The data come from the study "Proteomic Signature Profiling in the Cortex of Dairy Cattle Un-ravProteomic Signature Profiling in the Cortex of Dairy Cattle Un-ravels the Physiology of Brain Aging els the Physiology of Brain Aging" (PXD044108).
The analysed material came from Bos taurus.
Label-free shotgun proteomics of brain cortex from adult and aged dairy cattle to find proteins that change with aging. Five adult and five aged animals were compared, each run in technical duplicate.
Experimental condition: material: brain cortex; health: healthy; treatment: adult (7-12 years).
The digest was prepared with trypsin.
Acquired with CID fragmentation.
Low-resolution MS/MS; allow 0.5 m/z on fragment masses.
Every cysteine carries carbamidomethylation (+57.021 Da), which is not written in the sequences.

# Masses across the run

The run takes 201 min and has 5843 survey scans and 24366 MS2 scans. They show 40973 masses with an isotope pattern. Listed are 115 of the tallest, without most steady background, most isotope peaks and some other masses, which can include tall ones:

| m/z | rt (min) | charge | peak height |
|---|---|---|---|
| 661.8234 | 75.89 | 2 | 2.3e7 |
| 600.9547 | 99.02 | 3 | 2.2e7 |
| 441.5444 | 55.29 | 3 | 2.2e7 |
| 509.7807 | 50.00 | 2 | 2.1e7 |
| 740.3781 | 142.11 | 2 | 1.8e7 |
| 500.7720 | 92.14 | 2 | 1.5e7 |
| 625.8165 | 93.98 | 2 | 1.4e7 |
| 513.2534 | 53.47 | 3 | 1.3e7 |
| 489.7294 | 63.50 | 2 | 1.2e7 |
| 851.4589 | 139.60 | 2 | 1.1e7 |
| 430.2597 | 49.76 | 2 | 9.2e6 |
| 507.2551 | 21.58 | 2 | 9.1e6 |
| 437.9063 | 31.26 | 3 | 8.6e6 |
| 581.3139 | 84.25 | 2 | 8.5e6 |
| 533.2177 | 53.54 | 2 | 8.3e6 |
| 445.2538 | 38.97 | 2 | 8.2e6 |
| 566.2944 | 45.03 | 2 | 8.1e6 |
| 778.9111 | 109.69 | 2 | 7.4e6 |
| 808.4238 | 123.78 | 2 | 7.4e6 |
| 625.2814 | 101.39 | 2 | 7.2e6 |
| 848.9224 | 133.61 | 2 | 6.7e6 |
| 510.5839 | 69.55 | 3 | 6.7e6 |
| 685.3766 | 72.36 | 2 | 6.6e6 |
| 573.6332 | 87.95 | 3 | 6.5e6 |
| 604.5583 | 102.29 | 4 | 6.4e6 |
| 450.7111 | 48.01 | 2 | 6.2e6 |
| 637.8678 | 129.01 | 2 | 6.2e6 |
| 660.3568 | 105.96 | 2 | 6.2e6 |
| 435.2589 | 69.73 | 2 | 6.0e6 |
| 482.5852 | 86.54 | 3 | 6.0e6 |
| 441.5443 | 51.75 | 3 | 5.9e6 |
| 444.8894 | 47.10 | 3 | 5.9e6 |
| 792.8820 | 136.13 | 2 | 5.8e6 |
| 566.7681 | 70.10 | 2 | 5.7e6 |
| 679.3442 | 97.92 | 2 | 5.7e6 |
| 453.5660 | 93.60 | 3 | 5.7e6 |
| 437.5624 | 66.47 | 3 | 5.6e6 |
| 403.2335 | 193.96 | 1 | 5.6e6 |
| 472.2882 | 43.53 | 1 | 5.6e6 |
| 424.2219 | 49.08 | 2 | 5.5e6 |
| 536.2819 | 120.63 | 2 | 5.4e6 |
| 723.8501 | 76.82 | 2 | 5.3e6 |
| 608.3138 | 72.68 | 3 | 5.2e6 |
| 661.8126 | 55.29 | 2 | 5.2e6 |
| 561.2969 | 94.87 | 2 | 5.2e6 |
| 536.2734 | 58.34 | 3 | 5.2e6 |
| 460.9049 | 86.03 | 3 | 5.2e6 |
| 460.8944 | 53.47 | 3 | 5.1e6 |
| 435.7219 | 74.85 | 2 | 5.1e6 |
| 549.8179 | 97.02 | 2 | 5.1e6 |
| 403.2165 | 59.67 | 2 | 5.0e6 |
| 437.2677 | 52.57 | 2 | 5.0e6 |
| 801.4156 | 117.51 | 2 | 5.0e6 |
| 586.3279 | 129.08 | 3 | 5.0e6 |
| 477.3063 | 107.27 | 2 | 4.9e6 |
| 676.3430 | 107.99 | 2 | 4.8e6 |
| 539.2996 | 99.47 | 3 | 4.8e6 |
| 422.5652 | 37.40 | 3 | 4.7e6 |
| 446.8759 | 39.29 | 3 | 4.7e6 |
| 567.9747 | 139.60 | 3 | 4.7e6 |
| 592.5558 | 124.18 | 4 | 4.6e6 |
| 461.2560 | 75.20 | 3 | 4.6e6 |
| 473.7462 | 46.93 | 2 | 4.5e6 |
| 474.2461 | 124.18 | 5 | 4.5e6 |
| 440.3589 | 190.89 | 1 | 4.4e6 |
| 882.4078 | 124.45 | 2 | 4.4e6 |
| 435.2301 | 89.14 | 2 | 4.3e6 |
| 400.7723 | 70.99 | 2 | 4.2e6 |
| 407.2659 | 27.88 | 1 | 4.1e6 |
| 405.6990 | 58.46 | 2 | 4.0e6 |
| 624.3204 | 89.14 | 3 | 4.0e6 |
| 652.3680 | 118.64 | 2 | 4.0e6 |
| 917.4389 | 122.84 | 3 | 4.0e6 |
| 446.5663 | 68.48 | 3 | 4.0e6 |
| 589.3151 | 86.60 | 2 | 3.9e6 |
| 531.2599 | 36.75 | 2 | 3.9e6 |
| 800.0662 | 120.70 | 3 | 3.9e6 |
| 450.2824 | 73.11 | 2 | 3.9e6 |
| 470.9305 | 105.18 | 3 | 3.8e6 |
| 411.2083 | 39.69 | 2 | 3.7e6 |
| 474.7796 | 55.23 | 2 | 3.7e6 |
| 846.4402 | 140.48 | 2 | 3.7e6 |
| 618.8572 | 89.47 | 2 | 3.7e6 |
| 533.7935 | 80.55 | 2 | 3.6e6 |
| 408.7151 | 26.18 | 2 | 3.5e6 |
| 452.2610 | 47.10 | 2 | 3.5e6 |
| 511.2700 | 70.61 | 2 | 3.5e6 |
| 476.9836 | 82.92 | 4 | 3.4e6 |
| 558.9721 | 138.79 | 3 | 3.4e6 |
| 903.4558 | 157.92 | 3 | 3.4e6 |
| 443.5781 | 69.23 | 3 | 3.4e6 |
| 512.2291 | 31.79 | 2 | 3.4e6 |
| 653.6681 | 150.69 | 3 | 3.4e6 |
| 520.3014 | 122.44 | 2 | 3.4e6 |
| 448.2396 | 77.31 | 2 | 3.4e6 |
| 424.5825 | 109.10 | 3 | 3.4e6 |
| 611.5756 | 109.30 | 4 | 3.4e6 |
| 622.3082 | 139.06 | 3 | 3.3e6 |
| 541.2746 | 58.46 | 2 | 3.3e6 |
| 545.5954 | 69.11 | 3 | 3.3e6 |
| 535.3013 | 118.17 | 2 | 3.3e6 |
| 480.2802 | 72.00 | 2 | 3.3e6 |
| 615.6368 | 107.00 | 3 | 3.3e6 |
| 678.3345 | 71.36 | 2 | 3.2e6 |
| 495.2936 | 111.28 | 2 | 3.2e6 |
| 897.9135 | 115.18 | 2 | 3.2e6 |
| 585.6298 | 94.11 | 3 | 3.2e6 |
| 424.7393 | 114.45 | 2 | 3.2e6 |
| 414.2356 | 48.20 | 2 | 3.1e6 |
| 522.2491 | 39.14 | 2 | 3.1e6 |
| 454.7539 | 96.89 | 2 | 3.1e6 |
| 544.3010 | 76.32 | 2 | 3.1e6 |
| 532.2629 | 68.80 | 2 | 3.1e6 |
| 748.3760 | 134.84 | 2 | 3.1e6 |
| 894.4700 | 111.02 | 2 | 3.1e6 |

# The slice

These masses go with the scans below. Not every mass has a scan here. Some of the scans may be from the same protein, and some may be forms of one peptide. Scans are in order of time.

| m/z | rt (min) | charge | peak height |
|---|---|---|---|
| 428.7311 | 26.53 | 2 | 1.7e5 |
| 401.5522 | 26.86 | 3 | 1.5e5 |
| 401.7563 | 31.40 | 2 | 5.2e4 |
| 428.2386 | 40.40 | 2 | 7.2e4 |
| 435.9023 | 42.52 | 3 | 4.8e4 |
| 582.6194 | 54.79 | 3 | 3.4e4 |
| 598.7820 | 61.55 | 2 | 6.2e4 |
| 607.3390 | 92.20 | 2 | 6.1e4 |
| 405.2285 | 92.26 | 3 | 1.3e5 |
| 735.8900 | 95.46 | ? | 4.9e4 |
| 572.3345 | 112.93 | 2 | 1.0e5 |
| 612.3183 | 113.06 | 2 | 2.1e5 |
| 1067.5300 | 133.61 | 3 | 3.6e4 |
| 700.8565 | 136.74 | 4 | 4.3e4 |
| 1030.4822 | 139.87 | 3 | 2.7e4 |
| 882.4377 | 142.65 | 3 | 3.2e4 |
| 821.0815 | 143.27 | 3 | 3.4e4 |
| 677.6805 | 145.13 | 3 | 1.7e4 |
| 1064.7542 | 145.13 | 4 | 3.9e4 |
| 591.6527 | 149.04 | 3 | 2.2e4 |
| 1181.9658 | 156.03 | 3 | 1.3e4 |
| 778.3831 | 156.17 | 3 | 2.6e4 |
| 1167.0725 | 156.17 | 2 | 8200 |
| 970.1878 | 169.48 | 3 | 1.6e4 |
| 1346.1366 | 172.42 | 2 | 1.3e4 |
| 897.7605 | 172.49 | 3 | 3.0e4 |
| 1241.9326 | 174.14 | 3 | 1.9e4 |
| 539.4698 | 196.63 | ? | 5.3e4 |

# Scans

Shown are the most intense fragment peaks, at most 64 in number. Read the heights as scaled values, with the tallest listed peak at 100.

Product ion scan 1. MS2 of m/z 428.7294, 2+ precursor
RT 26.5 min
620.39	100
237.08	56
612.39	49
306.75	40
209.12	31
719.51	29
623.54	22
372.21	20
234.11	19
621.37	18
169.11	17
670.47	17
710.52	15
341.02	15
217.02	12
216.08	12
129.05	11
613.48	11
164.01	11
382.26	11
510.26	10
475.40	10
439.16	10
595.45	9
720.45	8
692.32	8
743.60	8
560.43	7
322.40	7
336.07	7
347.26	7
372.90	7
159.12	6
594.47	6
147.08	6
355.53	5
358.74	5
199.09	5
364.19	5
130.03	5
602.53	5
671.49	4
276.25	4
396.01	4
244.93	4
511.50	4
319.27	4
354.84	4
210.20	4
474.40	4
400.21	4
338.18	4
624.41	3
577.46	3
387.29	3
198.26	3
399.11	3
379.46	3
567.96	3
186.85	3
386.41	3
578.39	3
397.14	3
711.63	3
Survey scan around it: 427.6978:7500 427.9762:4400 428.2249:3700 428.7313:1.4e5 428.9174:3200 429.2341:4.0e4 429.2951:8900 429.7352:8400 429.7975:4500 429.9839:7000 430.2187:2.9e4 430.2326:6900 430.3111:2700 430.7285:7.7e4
Marked peaks:
- y1, 147.08
- y2, 234.11
- y3, 347.26
- y6, 620.39
- y7, 719.51
- b2, 237.08
- b4, 439.16
- b5, 510.26
- b6, 623.54
- b7, 710.52
- y1-H2O, 129.05
- y2-H2O, 216.08
- y4-H2O, 400.21
- b7-H2O, 692.32
- a2, 209.12
- y6 isotope, 621.37
- b6 isotope, 624.41
- b7 isotope, 711.63
- y7 isotope, 720.45
Sequence: HVSDAISK
How sure: firm

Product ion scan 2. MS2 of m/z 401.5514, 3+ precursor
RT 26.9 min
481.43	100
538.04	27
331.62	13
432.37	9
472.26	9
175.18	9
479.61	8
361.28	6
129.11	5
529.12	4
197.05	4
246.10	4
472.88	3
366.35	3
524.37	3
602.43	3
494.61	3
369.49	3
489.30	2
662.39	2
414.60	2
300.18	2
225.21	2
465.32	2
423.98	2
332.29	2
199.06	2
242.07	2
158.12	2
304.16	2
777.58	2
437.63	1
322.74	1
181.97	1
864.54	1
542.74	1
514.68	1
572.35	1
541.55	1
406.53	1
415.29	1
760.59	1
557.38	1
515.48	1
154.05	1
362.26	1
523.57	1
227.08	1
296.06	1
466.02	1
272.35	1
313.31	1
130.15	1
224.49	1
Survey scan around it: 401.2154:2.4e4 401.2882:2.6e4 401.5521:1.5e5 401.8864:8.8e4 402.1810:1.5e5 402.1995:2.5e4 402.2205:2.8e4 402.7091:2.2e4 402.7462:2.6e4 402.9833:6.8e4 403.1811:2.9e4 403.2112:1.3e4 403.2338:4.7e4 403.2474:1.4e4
Marked peaks:
- y1, 175.18
- y3, 432.37
- y5, 662.39
- y5 2+, 331.62
- y8 2+, 481.43
- y9 2+, 538.04
- y8-H2O 2+, 472.26
- b5-NH3, 524.37
Sequence: KLPSDTEKER
How sure: firm

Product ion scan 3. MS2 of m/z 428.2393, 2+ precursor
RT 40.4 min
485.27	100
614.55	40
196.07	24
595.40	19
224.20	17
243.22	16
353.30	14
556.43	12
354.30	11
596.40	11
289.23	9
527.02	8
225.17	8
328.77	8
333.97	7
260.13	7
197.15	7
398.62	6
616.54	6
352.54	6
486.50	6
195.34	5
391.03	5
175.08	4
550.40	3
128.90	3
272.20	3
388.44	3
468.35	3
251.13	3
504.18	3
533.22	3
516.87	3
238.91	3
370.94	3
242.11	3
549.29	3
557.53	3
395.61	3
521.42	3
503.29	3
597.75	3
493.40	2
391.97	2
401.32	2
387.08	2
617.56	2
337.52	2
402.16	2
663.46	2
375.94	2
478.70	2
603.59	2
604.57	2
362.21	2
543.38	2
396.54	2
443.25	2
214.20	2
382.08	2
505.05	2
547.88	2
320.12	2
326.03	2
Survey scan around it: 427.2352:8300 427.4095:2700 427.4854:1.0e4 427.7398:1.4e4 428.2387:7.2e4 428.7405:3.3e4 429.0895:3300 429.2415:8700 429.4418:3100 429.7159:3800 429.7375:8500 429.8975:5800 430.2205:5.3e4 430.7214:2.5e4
Marked peaks:
- y1, 175.08
- y2, 289.23
- y3, 388.44
- y4, 485.27
- y4 2+, 243.22
- y5, 614.55
- b2, 242.11
- y2-NH3, 272.20
- b2-H2O, 224.20
- b3-H2O, 353.30
- b5-H2O, 549.29
- b5-NH3, 550.40
- b6-H2O, 663.46
Sequence: QIEPVNR
How sure: firm

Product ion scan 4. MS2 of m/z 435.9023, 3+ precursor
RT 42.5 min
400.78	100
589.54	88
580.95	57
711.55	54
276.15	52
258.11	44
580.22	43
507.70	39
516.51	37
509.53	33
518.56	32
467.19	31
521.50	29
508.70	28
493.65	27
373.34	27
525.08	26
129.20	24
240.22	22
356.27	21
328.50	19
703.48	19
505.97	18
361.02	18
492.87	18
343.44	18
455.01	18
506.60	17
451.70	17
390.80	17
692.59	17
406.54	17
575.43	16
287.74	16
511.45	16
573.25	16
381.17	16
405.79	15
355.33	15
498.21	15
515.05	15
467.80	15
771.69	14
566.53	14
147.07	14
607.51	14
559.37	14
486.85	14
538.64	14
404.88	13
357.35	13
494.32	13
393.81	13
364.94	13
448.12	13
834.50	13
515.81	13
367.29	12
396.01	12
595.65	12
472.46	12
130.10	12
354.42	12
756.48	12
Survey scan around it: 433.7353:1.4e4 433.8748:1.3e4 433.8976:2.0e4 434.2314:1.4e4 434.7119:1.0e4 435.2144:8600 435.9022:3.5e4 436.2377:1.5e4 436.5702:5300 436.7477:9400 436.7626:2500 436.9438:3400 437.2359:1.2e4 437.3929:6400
Marked peaks:
- y1, 147.07
- y2, 276.15
- y4, 518.56
- y6 2+, 367.29
- y7, 834.50
- y8 2+, 467.19
- y9 2+, 525.08
- y10 2+, 589.54
- b2, 258.11
- b3, 373.34
- b5, 573.25
- b10 2+, 580.22
- y1-H2O, 129.20
- b2-H2O, 240.22
Sequence: KEDVTSKLEEK
How sure: firm

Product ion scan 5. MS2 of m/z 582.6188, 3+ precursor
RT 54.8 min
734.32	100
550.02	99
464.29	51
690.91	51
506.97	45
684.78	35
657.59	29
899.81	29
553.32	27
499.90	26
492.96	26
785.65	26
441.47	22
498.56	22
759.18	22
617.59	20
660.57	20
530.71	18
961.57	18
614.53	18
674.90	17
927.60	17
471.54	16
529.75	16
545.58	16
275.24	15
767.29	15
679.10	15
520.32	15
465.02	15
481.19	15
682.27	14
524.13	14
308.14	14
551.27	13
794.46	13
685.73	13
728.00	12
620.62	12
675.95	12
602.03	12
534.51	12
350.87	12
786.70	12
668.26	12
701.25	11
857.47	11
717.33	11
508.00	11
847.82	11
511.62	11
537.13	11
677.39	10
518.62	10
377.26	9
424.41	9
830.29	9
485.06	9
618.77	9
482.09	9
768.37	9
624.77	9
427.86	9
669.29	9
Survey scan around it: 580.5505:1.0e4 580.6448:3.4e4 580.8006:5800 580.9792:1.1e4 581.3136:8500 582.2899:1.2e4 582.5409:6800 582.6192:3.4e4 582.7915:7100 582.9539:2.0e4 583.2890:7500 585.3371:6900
Marked peaks:
- y3, 377.26
- y5, 620.62
- y6, 734.32
- y8, 961.57
- y9 2+, 545.58
- y10 2+, 602.03
- b7, 657.59
- b8, 785.65
- b10 2+, 506.97
Sequence: ASGKEALQNINDQSDR
How sure: firm

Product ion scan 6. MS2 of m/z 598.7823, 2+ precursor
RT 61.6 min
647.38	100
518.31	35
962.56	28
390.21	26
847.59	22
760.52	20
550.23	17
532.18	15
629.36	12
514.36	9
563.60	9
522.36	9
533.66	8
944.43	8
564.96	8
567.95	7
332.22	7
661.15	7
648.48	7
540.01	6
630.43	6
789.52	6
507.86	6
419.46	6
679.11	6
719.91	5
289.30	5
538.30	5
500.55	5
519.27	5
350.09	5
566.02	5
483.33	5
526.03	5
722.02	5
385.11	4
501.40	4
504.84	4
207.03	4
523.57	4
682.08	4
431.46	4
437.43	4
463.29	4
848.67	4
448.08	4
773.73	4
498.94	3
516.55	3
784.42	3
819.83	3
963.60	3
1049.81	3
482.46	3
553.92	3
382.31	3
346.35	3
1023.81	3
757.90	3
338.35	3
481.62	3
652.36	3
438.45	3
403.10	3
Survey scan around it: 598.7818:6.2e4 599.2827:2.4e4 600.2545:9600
Marked peaks:
- y2, 289.30
- y3, 390.21
- y4, 518.31
- y5, 647.38
- y6, 760.52
- y7, 847.59
- y8, 962.56
- b3, 350.09
- b5, 550.23
- y5-H2O, 629.36
- y8-H2O, 944.43
- b3-H2O, 332.22
- b5-H2O, 532.18
- b7-H2O, 789.52
- a5, 522.36
- y4 isotope, 519.27
- y5 isotope, 648.48
- y7 isotope, 848.67
- y8 isotope, 963.60
Sequence: FSDSLEQTNR
How sure: firm

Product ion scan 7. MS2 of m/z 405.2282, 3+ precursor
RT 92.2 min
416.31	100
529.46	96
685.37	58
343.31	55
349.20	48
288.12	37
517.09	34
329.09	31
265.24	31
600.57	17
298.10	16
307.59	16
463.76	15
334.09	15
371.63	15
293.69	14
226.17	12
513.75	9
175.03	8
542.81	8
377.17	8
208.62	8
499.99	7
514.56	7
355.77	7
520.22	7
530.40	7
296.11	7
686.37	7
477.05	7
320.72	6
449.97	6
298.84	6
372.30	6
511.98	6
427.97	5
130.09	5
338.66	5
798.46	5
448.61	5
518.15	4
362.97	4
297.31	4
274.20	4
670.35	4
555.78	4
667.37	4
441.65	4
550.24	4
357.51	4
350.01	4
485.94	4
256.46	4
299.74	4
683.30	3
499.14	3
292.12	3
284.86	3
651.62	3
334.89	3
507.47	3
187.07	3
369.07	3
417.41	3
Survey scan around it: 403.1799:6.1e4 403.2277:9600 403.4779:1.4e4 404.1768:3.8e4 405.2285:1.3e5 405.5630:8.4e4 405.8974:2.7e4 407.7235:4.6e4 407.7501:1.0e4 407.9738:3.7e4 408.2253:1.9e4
Marked peaks:
- y1, 175.03
- y2, 288.12
- y3, 416.31
- y4, 529.46
- y4 2+, 265.24
- y5, 600.57
- y6 2+, 349.20
- y8 2+, 485.94
- b4, 517.09
- b5 2+, 307.59
- b6, 685.37
- b6 2+, 343.31
- b7, 798.46
- b8 2+, 463.76
- b2-H2O, 226.17
- b6-H2O 2+, 334.09
- y3 isotope, 417.41
- b4 isotope, 518.15
- y4 isotope, 530.40
- b6 isotope, 686.37
Sequence: DKWSPALQIR
How sure: good
Close rivals: ETSPNRIGLAR [speculative]
Different peptides fit this precursor.

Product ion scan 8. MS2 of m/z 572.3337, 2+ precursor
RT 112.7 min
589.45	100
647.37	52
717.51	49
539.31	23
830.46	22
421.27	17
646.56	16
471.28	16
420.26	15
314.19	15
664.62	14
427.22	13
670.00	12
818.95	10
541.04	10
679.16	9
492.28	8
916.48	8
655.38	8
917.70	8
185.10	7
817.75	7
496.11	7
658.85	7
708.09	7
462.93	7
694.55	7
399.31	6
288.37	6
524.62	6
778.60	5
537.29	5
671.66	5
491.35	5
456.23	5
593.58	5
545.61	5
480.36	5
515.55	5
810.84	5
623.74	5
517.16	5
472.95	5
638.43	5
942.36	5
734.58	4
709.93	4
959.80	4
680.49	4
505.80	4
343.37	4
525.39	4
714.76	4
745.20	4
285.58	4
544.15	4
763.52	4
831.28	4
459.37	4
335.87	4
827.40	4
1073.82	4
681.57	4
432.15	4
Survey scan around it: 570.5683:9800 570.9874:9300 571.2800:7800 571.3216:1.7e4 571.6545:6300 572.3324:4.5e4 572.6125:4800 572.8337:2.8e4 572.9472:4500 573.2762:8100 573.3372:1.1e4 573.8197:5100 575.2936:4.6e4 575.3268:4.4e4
Marked peaks:
- y4, 492.28
- y5, 589.45
- y6, 717.51
- y7, 830.46
- y8 2+, 480.36
- b2, 185.10
- b3, 314.19
- b4, 427.22
- y8-H2O 2+, 471.28
- b5-H2O, 537.29
- a4, 399.31
- y7 isotope, 831.28
Sequence: ALEIQPGFIR
How sure: firm

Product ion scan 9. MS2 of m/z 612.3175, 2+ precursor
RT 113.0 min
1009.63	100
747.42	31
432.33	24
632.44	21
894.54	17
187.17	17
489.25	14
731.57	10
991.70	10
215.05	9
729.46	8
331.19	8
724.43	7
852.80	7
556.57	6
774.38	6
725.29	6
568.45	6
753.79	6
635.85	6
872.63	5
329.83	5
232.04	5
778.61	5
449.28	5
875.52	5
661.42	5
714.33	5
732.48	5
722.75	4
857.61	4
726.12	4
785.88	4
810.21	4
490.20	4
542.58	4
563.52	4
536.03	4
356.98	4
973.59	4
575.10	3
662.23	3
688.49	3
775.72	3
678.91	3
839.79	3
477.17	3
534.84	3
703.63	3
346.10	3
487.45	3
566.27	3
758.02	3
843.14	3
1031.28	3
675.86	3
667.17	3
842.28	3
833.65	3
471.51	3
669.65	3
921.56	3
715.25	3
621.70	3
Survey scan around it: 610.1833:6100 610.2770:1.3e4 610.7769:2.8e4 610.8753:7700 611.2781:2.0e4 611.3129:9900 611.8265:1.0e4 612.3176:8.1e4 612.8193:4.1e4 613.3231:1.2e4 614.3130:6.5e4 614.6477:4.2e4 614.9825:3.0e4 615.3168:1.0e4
Marked peaks:
- y2, 232.04
- y3, 331.19
- y4, 432.33
- y6, 632.44
- y7, 747.42
- y8, 894.54
- y9, 1009.63
- b4, 477.17
- y7-H2O, 729.46
- y9-H2O, 991.70
- b6-H2O, 661.42
- b7-H2O, 774.38
- b8-H2O, 875.52
- a2, 187.17
- a4, 449.28
- b2 or y2-NH3, 215.05
Sequence: TIDFDSLTVGR
How sure: firm

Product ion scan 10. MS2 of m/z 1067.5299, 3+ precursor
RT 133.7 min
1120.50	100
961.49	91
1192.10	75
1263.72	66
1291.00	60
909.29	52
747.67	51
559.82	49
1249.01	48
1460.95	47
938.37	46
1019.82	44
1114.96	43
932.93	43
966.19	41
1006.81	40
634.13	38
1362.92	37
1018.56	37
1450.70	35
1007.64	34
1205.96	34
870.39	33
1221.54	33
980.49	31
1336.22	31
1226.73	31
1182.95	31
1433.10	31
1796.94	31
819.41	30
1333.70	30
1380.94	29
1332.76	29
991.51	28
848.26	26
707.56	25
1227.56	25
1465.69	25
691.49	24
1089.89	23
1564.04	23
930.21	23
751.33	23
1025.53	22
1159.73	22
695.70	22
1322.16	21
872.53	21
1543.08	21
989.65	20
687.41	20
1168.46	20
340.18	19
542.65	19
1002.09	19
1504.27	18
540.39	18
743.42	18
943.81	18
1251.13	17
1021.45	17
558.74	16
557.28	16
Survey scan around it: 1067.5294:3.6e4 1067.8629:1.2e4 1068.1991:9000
Marked peaks:
- y9, 961.49
- y13, 1450.70
- y14, 1564.04
- y21 2+, 1192.10
- y22 2+, 1249.01
- b12, 1380.94
- b14 2+, 819.41
- b19 2+, 1120.50
- b6-H2O, 687.41
- b9-H2O, 1025.53
- b20-H2O 2+, 1168.46
- y7 or b19 3+, 747.67
- y12 or b23-H2O 2+, 1291.00
Sequence: NFGEEKIPQSHIQ[+0.9840]QICETVLTSGEDLAR
How sure: speculative
Close rivals: NFGEEKIPQSHIQQ[+0.9840]ICETVLTSGEDLAR [speculative]; NFGEEKIPQ[+0.9840]SHIQQICETVLTSGEDLAR [speculative]

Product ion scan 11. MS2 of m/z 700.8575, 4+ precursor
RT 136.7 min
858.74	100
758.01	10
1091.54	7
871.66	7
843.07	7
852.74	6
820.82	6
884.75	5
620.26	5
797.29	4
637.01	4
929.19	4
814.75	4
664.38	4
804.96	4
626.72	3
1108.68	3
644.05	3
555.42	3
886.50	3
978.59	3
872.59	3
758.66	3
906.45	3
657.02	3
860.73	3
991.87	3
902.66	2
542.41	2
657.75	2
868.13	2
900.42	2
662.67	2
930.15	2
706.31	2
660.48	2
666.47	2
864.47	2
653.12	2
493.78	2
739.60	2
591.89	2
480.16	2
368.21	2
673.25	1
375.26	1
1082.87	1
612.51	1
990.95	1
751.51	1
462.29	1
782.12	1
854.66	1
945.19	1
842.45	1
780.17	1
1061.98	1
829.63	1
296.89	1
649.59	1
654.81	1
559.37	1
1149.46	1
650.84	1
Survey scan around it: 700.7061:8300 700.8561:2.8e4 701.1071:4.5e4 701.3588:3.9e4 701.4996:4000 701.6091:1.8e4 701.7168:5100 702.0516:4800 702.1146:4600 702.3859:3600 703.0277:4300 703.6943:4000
Marked peaks:
- y8 2+, 555.42
- y11 2+, 758.01
- y13 2+, 871.66
- y14 2+, 929.19
- y21 3+, 858.74
- b6, 620.26
- b12 2+, 644.05
- y7-NH3, 906.45
Sequence: NIIAHAPNLDNIELYWNSYNNRR
How sure: firm

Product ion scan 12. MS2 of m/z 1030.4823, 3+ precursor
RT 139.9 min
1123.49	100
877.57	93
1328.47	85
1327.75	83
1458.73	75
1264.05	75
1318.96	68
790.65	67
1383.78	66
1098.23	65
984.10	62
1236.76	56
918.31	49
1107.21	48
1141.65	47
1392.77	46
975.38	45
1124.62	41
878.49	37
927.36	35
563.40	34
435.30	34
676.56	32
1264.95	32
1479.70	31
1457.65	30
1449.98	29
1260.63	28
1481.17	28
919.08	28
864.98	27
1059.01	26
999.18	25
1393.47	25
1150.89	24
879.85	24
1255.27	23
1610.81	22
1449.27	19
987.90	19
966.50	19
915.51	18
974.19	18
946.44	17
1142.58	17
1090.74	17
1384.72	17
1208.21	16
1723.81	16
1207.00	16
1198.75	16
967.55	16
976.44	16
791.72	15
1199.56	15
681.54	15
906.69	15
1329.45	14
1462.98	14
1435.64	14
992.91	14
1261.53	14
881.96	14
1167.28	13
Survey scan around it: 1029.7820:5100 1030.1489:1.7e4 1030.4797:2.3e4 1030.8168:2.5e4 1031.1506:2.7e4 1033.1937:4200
Marked peaks:
- y3, 435.30
- y4, 563.40
- y5, 676.56
- y6, 790.65
- y7, 877.57
- y9, 1123.49
- y10, 1236.76
- y12, 1479.70
- y21 2+, 1260.63
- y25 3+, 992.91
- b8, 946.44
- b14, 1610.81
- b16 2+, 927.36
- b17 2+, 984.10
- b19 2+, 1107.21
- b20 2+, 1150.89
- b22 2+, 1264.05
- b23 2+, 1328.47
- b24 2+, 1392.77
- b19-H2O 2+, 1098.23
- b20-H2O 2+, 1141.65
- b21-H2O 2+, 1198.75
- b22-H2O 2+, 1255.27
- b24-H2O 2+, 1383.78
- b25-H2O 2+, 1449.27
- y6 isotope, 791.72
- y7 isotope, 878.49
- y9 isotope, 1124.62
Sequence: LKEAQN[+0.9840]TCAMLTTFNEIDMSNIQEMR
How sure: tentative
Close rivals: LKEAQ[+0.9840]NTCAMLTTFNEIDMSNIQEMR [speculative]; LKEAQNTCAMLTTFN[+0.9840]EIDMSNIQEMR [speculative]; LKEAQNTCAMLTTFNEIDMSNIQEMR as its M+1 isotope [speculative]

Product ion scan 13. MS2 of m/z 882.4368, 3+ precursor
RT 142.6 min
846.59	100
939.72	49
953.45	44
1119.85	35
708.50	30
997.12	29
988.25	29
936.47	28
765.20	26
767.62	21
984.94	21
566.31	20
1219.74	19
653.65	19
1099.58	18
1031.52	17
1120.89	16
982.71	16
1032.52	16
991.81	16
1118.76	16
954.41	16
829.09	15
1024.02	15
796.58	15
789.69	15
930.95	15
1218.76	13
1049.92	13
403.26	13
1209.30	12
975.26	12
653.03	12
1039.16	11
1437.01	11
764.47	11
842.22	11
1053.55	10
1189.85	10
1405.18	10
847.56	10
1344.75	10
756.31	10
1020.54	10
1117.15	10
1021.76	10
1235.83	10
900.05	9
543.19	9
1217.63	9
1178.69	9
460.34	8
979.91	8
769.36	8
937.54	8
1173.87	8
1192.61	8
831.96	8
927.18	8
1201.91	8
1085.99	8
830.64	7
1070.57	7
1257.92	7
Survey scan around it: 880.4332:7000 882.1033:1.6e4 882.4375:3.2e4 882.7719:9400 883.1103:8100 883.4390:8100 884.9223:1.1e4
Marked peaks:
- y3, 403.26
- y4, 566.31
- y6, 767.62
- y7, 953.45
- y18 2+, 1117.15
- y20 2+, 1209.30
- b11, 1173.87
- b13 2+, 708.50
- b14 2+, 765.20
- b15 2+, 846.59
- b16 2+, 939.72
- b20 2+, 1178.69
- b21 2+, 1235.83
- y7-NH3, 936.47
- y8-NH3, 1099.58
- y7-NH3 isotope, 937.54
- y7 isotope, 954.41
Sequence: NIIAHAPNLDNIELYWNSYNNR as its M+1 isotope
How sure: fair

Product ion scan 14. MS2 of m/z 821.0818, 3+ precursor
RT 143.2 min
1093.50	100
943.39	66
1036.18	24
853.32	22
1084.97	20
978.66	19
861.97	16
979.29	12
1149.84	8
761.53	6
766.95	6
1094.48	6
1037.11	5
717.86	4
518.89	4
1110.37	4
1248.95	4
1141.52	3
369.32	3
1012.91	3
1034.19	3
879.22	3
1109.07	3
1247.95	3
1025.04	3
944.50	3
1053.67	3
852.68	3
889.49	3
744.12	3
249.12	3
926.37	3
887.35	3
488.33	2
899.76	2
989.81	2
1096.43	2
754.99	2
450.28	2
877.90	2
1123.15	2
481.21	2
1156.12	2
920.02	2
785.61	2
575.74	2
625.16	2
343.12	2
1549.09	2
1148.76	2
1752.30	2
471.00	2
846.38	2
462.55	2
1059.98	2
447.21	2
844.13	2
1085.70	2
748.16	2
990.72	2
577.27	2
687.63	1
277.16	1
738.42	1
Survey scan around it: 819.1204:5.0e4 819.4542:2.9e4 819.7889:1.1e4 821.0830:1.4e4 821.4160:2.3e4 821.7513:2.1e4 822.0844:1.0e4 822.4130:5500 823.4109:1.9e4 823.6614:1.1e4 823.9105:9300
Marked peaks:
- y10, 1247.95
- y16 2+, 978.66
- y17 2+, 1036.18
- y18 2+, 1093.50
- y19 2+, 1149.84
- y19 3+, 766.95
- b2, 277.16
- b5, 577.27
- y14-H2O 2+, 852.68
- y14-NH3 2+, 853.32
- b4-H2O, 488.33
- b18-H2O 2+, 1084.97
- a2, 249.12
- y15 2+ or b15-H2O 2+, 943.39
Sequence: YLNDAYQCADVIWQYGLLKK
How sure: good

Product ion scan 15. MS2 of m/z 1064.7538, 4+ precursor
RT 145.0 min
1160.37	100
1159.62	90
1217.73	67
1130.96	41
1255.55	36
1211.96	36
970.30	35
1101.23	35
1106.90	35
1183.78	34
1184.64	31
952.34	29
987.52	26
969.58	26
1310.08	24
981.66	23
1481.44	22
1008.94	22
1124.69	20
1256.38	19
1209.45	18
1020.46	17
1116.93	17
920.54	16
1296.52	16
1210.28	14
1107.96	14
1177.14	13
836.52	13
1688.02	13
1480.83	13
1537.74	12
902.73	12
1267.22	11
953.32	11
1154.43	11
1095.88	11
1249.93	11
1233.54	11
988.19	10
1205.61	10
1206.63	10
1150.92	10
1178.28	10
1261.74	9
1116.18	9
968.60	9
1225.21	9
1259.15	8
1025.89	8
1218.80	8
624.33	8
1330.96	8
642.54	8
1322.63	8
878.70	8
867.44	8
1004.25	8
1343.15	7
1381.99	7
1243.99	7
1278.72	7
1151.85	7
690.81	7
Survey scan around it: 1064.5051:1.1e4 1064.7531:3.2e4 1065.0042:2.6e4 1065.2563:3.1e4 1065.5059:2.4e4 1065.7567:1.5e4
Marked peaks:
- y17 2+, 1008.94
- y19 2+, 1116.93
- y20 2+, 1160.37
- y21 2+, 1209.45
- y23 2+, 1330.96
- y24 2+, 1381.99
- y26 2+, 1480.83
- y27 2+, 1537.74
- y29 3+, 1106.90
- y30 3+, 1130.96
- y31 3+, 1183.78
- y32 3+, 1217.73
- b9, 867.44
- b13, 1296.52
- b19 2+, 969.58
- b23 2+, 1177.14
- b13-H2O, 1278.72
- b32-H2O 2+, 1688.02
- y33 3+ or b35 3+, 1255.55
Sequence: GGSGAYITCAPFNPTTENVSTNIFPLLEDHTSEN[+0.9840]KTDEK
How sure: tentative
Close rivals: GGSGAYITCAPFNPTTENVSTNIFPLLEDHTSENKTDEK as its M+1 isotope [speculative]

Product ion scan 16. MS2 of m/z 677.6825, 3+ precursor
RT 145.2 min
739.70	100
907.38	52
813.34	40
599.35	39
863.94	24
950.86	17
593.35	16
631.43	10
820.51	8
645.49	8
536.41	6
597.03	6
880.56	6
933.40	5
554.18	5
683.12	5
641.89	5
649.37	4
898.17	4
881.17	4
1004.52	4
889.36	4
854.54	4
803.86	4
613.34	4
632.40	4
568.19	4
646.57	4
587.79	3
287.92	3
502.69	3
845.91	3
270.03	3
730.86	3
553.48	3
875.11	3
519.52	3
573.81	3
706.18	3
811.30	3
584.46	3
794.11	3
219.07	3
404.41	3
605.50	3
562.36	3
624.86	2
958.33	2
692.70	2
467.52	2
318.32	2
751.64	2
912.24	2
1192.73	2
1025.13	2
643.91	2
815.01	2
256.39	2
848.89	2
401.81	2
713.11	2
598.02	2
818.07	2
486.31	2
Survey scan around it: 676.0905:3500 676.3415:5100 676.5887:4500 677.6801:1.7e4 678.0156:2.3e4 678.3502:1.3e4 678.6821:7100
Marked peaks:
- y6, 820.51
- y7, 933.40
- y8, 1004.52
- y9 2+, 553.48
- y10, 1192.73
- y13 2+, 739.70
- y14 2+, 813.34
- y15 2+, 863.94
- y16 2+, 907.38
- y17 2+, 950.86
- b2, 219.07
- b5, 554.18
Sequence: MSSTFIGN[+0.9840]STAIQELFKR
How sure: firm

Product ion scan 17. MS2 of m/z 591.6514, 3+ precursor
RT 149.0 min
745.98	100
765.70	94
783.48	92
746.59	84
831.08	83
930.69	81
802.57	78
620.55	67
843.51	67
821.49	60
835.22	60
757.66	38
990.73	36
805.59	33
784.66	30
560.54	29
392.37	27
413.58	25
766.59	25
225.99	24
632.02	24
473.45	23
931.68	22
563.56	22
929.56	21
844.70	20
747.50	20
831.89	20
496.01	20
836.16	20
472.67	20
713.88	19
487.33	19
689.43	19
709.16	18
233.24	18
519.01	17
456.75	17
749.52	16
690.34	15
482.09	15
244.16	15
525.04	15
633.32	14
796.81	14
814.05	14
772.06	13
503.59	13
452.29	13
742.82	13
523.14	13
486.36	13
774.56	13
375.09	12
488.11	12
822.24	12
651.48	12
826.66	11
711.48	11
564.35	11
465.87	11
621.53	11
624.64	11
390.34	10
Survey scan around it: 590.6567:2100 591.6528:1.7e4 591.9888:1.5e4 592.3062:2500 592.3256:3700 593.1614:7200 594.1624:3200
Marked peaks:
- y4, 473.45
- y5, 620.55
- y6, 783.48
- y7, 930.69
- y7 2+, 465.87
- y12 2+, 765.70
- b2, 244.16
- b4, 486.36
- b7, 843.51
- b8, 990.73
- b8 2+, 496.01
- b13 2+, 814.05
- y5 isotope, 621.53
- y6 isotope, 784.66
- b7 isotope, 844.70
- y7 isotope, 931.68
Sequence: NENKPFLFYFNIVK
How sure: firm

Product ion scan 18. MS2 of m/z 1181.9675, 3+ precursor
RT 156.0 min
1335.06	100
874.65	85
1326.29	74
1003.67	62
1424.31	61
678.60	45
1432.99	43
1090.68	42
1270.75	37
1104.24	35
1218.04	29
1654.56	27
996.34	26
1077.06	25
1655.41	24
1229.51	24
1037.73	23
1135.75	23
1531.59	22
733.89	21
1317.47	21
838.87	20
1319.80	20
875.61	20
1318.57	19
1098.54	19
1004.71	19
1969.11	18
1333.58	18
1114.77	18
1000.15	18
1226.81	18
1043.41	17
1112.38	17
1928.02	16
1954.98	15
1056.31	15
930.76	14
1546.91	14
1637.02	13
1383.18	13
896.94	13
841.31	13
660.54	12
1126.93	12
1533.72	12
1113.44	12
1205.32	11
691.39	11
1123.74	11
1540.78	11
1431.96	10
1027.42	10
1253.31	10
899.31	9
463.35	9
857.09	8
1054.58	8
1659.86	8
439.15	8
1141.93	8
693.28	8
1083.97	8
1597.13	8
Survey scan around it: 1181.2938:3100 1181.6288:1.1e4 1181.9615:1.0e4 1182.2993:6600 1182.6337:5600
Marked peaks:
- y4, 463.35
- y6, 678.60
- y8, 874.65
- y9, 1003.67
- y10, 1090.68
- y13, 1431.96
- y15, 1659.86
- b17 2+, 857.09
- b21 2+, 1056.31
- b24 2+, 1226.81
- b26 2+, 1335.06
- b27 2+, 1383.18
- b28 2+, 1432.99
- b30 2+, 1540.78
- b24-H2O 2+, 1218.04
- b30-H2O 2+, 1531.59
- y8 isotope, 875.61
- y9 isotope, 1004.71
Sequence: SEAIARPVTSNTAVLTTGLDLLDLSEPVSQTQSK as its M+2 isotope
How sure: tentative
Close rivals: SEAIARPVTSN[+0.9840]TAVLTTGLDLLDLSEPVSQTQSK as its M+1 isotope [speculative]
Deamidation and a 13C precursor both add about 1 Da.

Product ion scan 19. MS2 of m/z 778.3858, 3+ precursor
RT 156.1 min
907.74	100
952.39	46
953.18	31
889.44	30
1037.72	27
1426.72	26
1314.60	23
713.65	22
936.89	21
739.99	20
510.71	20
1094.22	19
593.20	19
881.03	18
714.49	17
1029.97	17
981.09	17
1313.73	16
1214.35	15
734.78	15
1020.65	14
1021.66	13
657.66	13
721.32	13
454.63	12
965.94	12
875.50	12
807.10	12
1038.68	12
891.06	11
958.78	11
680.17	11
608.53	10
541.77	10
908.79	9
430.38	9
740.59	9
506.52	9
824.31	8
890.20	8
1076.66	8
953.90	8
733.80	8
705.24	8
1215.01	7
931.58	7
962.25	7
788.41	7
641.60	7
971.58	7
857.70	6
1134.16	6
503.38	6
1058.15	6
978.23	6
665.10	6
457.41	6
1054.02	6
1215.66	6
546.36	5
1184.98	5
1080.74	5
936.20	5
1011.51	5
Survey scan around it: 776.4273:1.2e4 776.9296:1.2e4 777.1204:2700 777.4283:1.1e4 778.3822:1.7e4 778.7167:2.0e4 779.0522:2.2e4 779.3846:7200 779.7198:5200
Marked peaks:
- y4, 430.38
- y5, 593.20
- y6, 721.32
- y7, 907.74
- y8, 1020.65
- y8 2+, 510.71
- b10, 1214.35
- b11, 1313.73
- b11 2+, 657.66
- b12, 1426.72
- b13 2+, 807.10
- b15 2+, 952.39
- b16 2+, 981.09
- b17 2+, 1037.72
- b18 2+, 1094.22
- y7-H2O, 889.44
- y13-H2O 2+, 788.41
- y18-H2O 2+, 1076.66
- b8-NH3, 1011.51
- y7 isotope, 908.79
Sequence: YLNDAYQCADVIWQYGLLK
How sure: firm

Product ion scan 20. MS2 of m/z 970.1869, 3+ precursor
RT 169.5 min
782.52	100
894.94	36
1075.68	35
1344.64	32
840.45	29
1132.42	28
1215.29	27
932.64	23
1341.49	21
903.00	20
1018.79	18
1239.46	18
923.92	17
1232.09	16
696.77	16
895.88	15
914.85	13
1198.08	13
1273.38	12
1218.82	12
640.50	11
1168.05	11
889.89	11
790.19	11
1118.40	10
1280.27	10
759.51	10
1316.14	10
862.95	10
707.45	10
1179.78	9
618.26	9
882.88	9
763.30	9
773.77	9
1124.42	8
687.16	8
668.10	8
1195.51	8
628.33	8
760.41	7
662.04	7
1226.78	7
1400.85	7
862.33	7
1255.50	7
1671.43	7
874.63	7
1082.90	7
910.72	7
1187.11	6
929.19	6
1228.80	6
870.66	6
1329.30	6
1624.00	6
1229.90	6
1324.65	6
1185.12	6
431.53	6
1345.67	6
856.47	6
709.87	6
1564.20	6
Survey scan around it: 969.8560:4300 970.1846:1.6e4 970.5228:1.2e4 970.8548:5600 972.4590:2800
Marked peaks:
- y6, 696.77
- y9, 923.92
- y11, 1185.12
- y15 2+, 782.52
- y16 2+, 840.45
- y20 2+, 1075.68
- y21 2+, 1132.42
- y22 2+, 1168.05
- y26 3+, 894.94
- b4, 431.53
- b8, 759.51
- b13, 1344.64
- b13 isotope, 1345.67
Sequence: IIGFGSALLEEVDPN[+0.9840]PANFVGAGIIHTR
How sure: tentative
Close rivals: IIGFGSALLEEVDPNPAN[+0.9840]FVGAGIIHTR [speculative]
The site of the modification is ambiguous.

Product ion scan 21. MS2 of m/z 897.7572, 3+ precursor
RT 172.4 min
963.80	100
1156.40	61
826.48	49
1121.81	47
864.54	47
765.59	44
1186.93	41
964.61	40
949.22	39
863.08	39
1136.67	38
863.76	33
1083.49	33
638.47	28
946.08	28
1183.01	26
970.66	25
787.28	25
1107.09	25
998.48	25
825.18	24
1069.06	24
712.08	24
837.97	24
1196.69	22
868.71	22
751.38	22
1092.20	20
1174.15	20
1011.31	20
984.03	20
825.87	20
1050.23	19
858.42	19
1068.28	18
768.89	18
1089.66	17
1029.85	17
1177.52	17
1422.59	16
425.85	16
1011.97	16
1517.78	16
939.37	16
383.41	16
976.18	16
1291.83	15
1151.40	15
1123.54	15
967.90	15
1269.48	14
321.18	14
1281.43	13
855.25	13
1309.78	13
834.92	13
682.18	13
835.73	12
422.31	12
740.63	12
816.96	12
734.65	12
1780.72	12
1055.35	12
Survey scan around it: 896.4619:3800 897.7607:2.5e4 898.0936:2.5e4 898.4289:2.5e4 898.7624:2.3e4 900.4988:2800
Marked peaks:
- y3, 321.18
- y7, 765.59
- y7 2+, 383.41
- y10, 1156.40
- y20 2+, 1123.54
- b9, 970.66
- b12, 1309.78
- b13, 1422.59
- b13 2+, 712.08
- b15 2+, 825.87
- b17 2+, 963.80
- b20 2+, 1136.67
- b14-H2O, 1517.78
- b15-H2O 2+, 816.96
Sequence: ESETFSDSSPIEIIDEFPTFVSSK
How sure: good

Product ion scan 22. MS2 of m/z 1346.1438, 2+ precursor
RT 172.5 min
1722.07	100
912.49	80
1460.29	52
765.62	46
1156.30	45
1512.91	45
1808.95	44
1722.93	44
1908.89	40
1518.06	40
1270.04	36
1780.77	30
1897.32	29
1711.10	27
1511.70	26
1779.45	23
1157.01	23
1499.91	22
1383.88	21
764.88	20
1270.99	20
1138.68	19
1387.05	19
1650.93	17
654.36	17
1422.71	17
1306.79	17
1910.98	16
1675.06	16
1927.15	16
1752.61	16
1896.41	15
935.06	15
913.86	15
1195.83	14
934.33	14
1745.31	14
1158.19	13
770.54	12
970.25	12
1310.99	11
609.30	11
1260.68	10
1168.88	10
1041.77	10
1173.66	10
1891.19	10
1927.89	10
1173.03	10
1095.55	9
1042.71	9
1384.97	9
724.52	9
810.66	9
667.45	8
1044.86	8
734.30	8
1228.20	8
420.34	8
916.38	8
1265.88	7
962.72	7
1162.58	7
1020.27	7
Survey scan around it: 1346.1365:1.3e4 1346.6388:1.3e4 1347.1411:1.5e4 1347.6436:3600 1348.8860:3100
Same neutral mass as scan 21, at another charge and at about the same time. Shared peaks include that scan's b9, b13, y7 and y10.
Marked peaks:
- y4, 420.34
- y7, 765.62
- y8, 912.49
- y9, 1041.77
- y10, 1156.30
- y11, 1270.04
- y13, 1511.70
- y15, 1722.07
- y16, 1808.95
- y21 2+, 1173.66
- b9, 970.25
- b13, 1422.71
- b15, 1650.93
- b17, 1927.15
- y10-H2O, 1138.68
- b11-H2O, 1162.58
- b17-H2O, 1908.89
- y11 isotope, 1270.99
- y15 isotope, 1722.93
Sequence: ESETFSDSSPIEIIDEFPTFVSSK
How sure: good

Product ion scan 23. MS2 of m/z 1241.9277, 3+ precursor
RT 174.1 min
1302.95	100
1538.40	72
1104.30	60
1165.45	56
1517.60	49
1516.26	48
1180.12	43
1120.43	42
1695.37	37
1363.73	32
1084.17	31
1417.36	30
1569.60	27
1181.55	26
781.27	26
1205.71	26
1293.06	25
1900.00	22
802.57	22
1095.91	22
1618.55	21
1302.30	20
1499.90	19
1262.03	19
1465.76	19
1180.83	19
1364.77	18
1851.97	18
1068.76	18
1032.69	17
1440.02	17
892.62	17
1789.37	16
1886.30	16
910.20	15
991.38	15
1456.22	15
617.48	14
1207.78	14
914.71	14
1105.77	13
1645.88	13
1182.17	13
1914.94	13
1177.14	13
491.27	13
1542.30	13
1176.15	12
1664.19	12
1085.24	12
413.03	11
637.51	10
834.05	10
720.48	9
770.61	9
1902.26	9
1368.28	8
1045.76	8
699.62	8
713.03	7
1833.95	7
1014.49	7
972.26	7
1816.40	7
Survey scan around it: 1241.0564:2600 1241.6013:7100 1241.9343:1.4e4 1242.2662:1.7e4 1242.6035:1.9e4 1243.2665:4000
Marked peaks:
- y9, 1032.69
- y12, 1363.73
- y16, 1851.97
- y20 2+, 1104.30
- y24 2+, 1302.95
- b9, 991.38
- b10, 1120.43
- b15 2+, 802.57
- b30 2+, 1618.55
- y9-H2O, 1014.49
- y16-H2O, 1833.95
- b23-H2O 2+, 1207.78
- a5, 491.27
- y22-H2O 2+ or b22 2+, 1180.83
- b29 2+ or y28 2+, 1538.40
- y12 isotope, 1364.77
Sequence: ESGMNEEITEPEGISVAVQ[+0.9840]ETEAPYISIACDLIK
How sure: tentative
Close rivals: ESGMNEEITEPEGISVAVQETEAPYISIACDLIK as its M+1 isotope [speculative]
Deamidation and a 13C precursor both add about 1 Da.

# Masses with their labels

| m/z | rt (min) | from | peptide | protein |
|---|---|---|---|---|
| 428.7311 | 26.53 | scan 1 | HVSDAISK | ALDH5A1 |
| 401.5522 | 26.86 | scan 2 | KLPSDTEKER | RTN4 |
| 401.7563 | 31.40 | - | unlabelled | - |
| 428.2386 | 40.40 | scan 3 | QIEPVNR | ANLN |
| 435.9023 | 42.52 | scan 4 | KEDVTSKLEEK | ANLN |
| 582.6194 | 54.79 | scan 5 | ASGKEALQNINDQSDR | DPYSL2 |
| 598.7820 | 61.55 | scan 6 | FSDSLEQTNR | RTN4 |
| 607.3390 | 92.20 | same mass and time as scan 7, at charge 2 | DKWSPALQIR | UBE2N |
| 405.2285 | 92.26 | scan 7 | DKWSPALQIR | UBE2N |
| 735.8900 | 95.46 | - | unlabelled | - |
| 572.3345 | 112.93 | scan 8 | ALEIQPGFIR | PEX5L |
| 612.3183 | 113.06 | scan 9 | TIDFDSLTVGR | DPYSL2 |
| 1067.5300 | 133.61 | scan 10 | NFGEEKIPQSHIQ[+0.9840]QICETVLTSGEDLAR (uncertain) | LANCL1 |
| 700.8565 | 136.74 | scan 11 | NIIAHAPNLDNIELYWNSYNNRR | NDRG2 |
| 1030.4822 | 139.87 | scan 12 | LKEAQN[+0.9840]TCAMLTTFNEIDMSNIQEMR (modification uncertain) | DLST |
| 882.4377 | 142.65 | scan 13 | NIIAHAPNLDNIELYWNSYNNR as its M+1 isotope (uncertain) | NDRG2, if the peptide is right |
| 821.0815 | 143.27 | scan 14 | YLNDAYQCADVIWQYGLLKK | LANCL1 |
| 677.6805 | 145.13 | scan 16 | MSSTFIGN[+0.9840]STAIQELFKR | TUBB3 |
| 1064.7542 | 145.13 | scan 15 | GGSGAYITCAPFNPTTENVSTNIFPLLEDHTSEN[+0.9840]KTDEK (uncertain) | RTN4, if the peptide is right |
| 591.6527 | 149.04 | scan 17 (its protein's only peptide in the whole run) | NENKPFLFYFNIVK | SLC44A2 (rests on one peptide) |
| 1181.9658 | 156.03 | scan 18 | SEAIARPVTSNTAVLTTGLDLLDLSEPVSQTQSK as its M+2 isotope (uncertain) | PEX5L |
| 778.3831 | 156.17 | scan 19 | YLNDAYQCADVIWQYGLLK | LANCL1 |
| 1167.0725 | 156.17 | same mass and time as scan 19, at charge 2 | YLNDAYQCADVIWQYGLLK | LANCL1 |
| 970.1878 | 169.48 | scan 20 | IIGFGSALLEEVDPN[+0.9840]PANFVGAGIIHTR (uncertain) | AP2A2, if the peptide is right |
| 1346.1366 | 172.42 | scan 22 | ESETFSDSSPIEIIDEFPTFVSSK | RTN4 |
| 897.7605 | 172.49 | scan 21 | ESETFSDSSPIEIIDEFPTFVSSK | RTN4 |
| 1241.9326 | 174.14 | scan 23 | ESGMNEEITEPEGISVAVQ[+0.9840]ETEAPYISIACDLIK (uncertain) | RTN4, if the peptide is right |
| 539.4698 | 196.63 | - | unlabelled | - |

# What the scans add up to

- Scans 2, 6, 21 and 22: 3 peptides of Reticulon (RTN4, F1N405). These scans cover residues 434-443, 865-888 and 988-997 of its 1230 residues. Scans 15 and 23 may belong here too.
- Scans 3 and 4: 2 peptides of Anillin (ANLN, A0AAA9T689). These scans cover residues 703-713 and 1065-1071 of its 1148 residues.
- Scans 5 and 9: 2 peptides of Dihydropyrimidinase-related protein 2 (DPYSL2, A0A3Q1MFI5). These scans cover residues 49-59 and 106-121 of its 677 residues.
- Scans 8 and 18: 2 peptides of Peroxisomal biogenesis factor 5 like (PEX5L, A0AAA9SE71). These scans cover residues 91-124 and 534-543 of its 626 residues.
- Scans 10, 14 and 19: 3 peptides of Glutathione S-transferase LANCL1 (LANCL1, F1MVX2). These scans cover residues 168-195 and 298-317 of its 399 residues.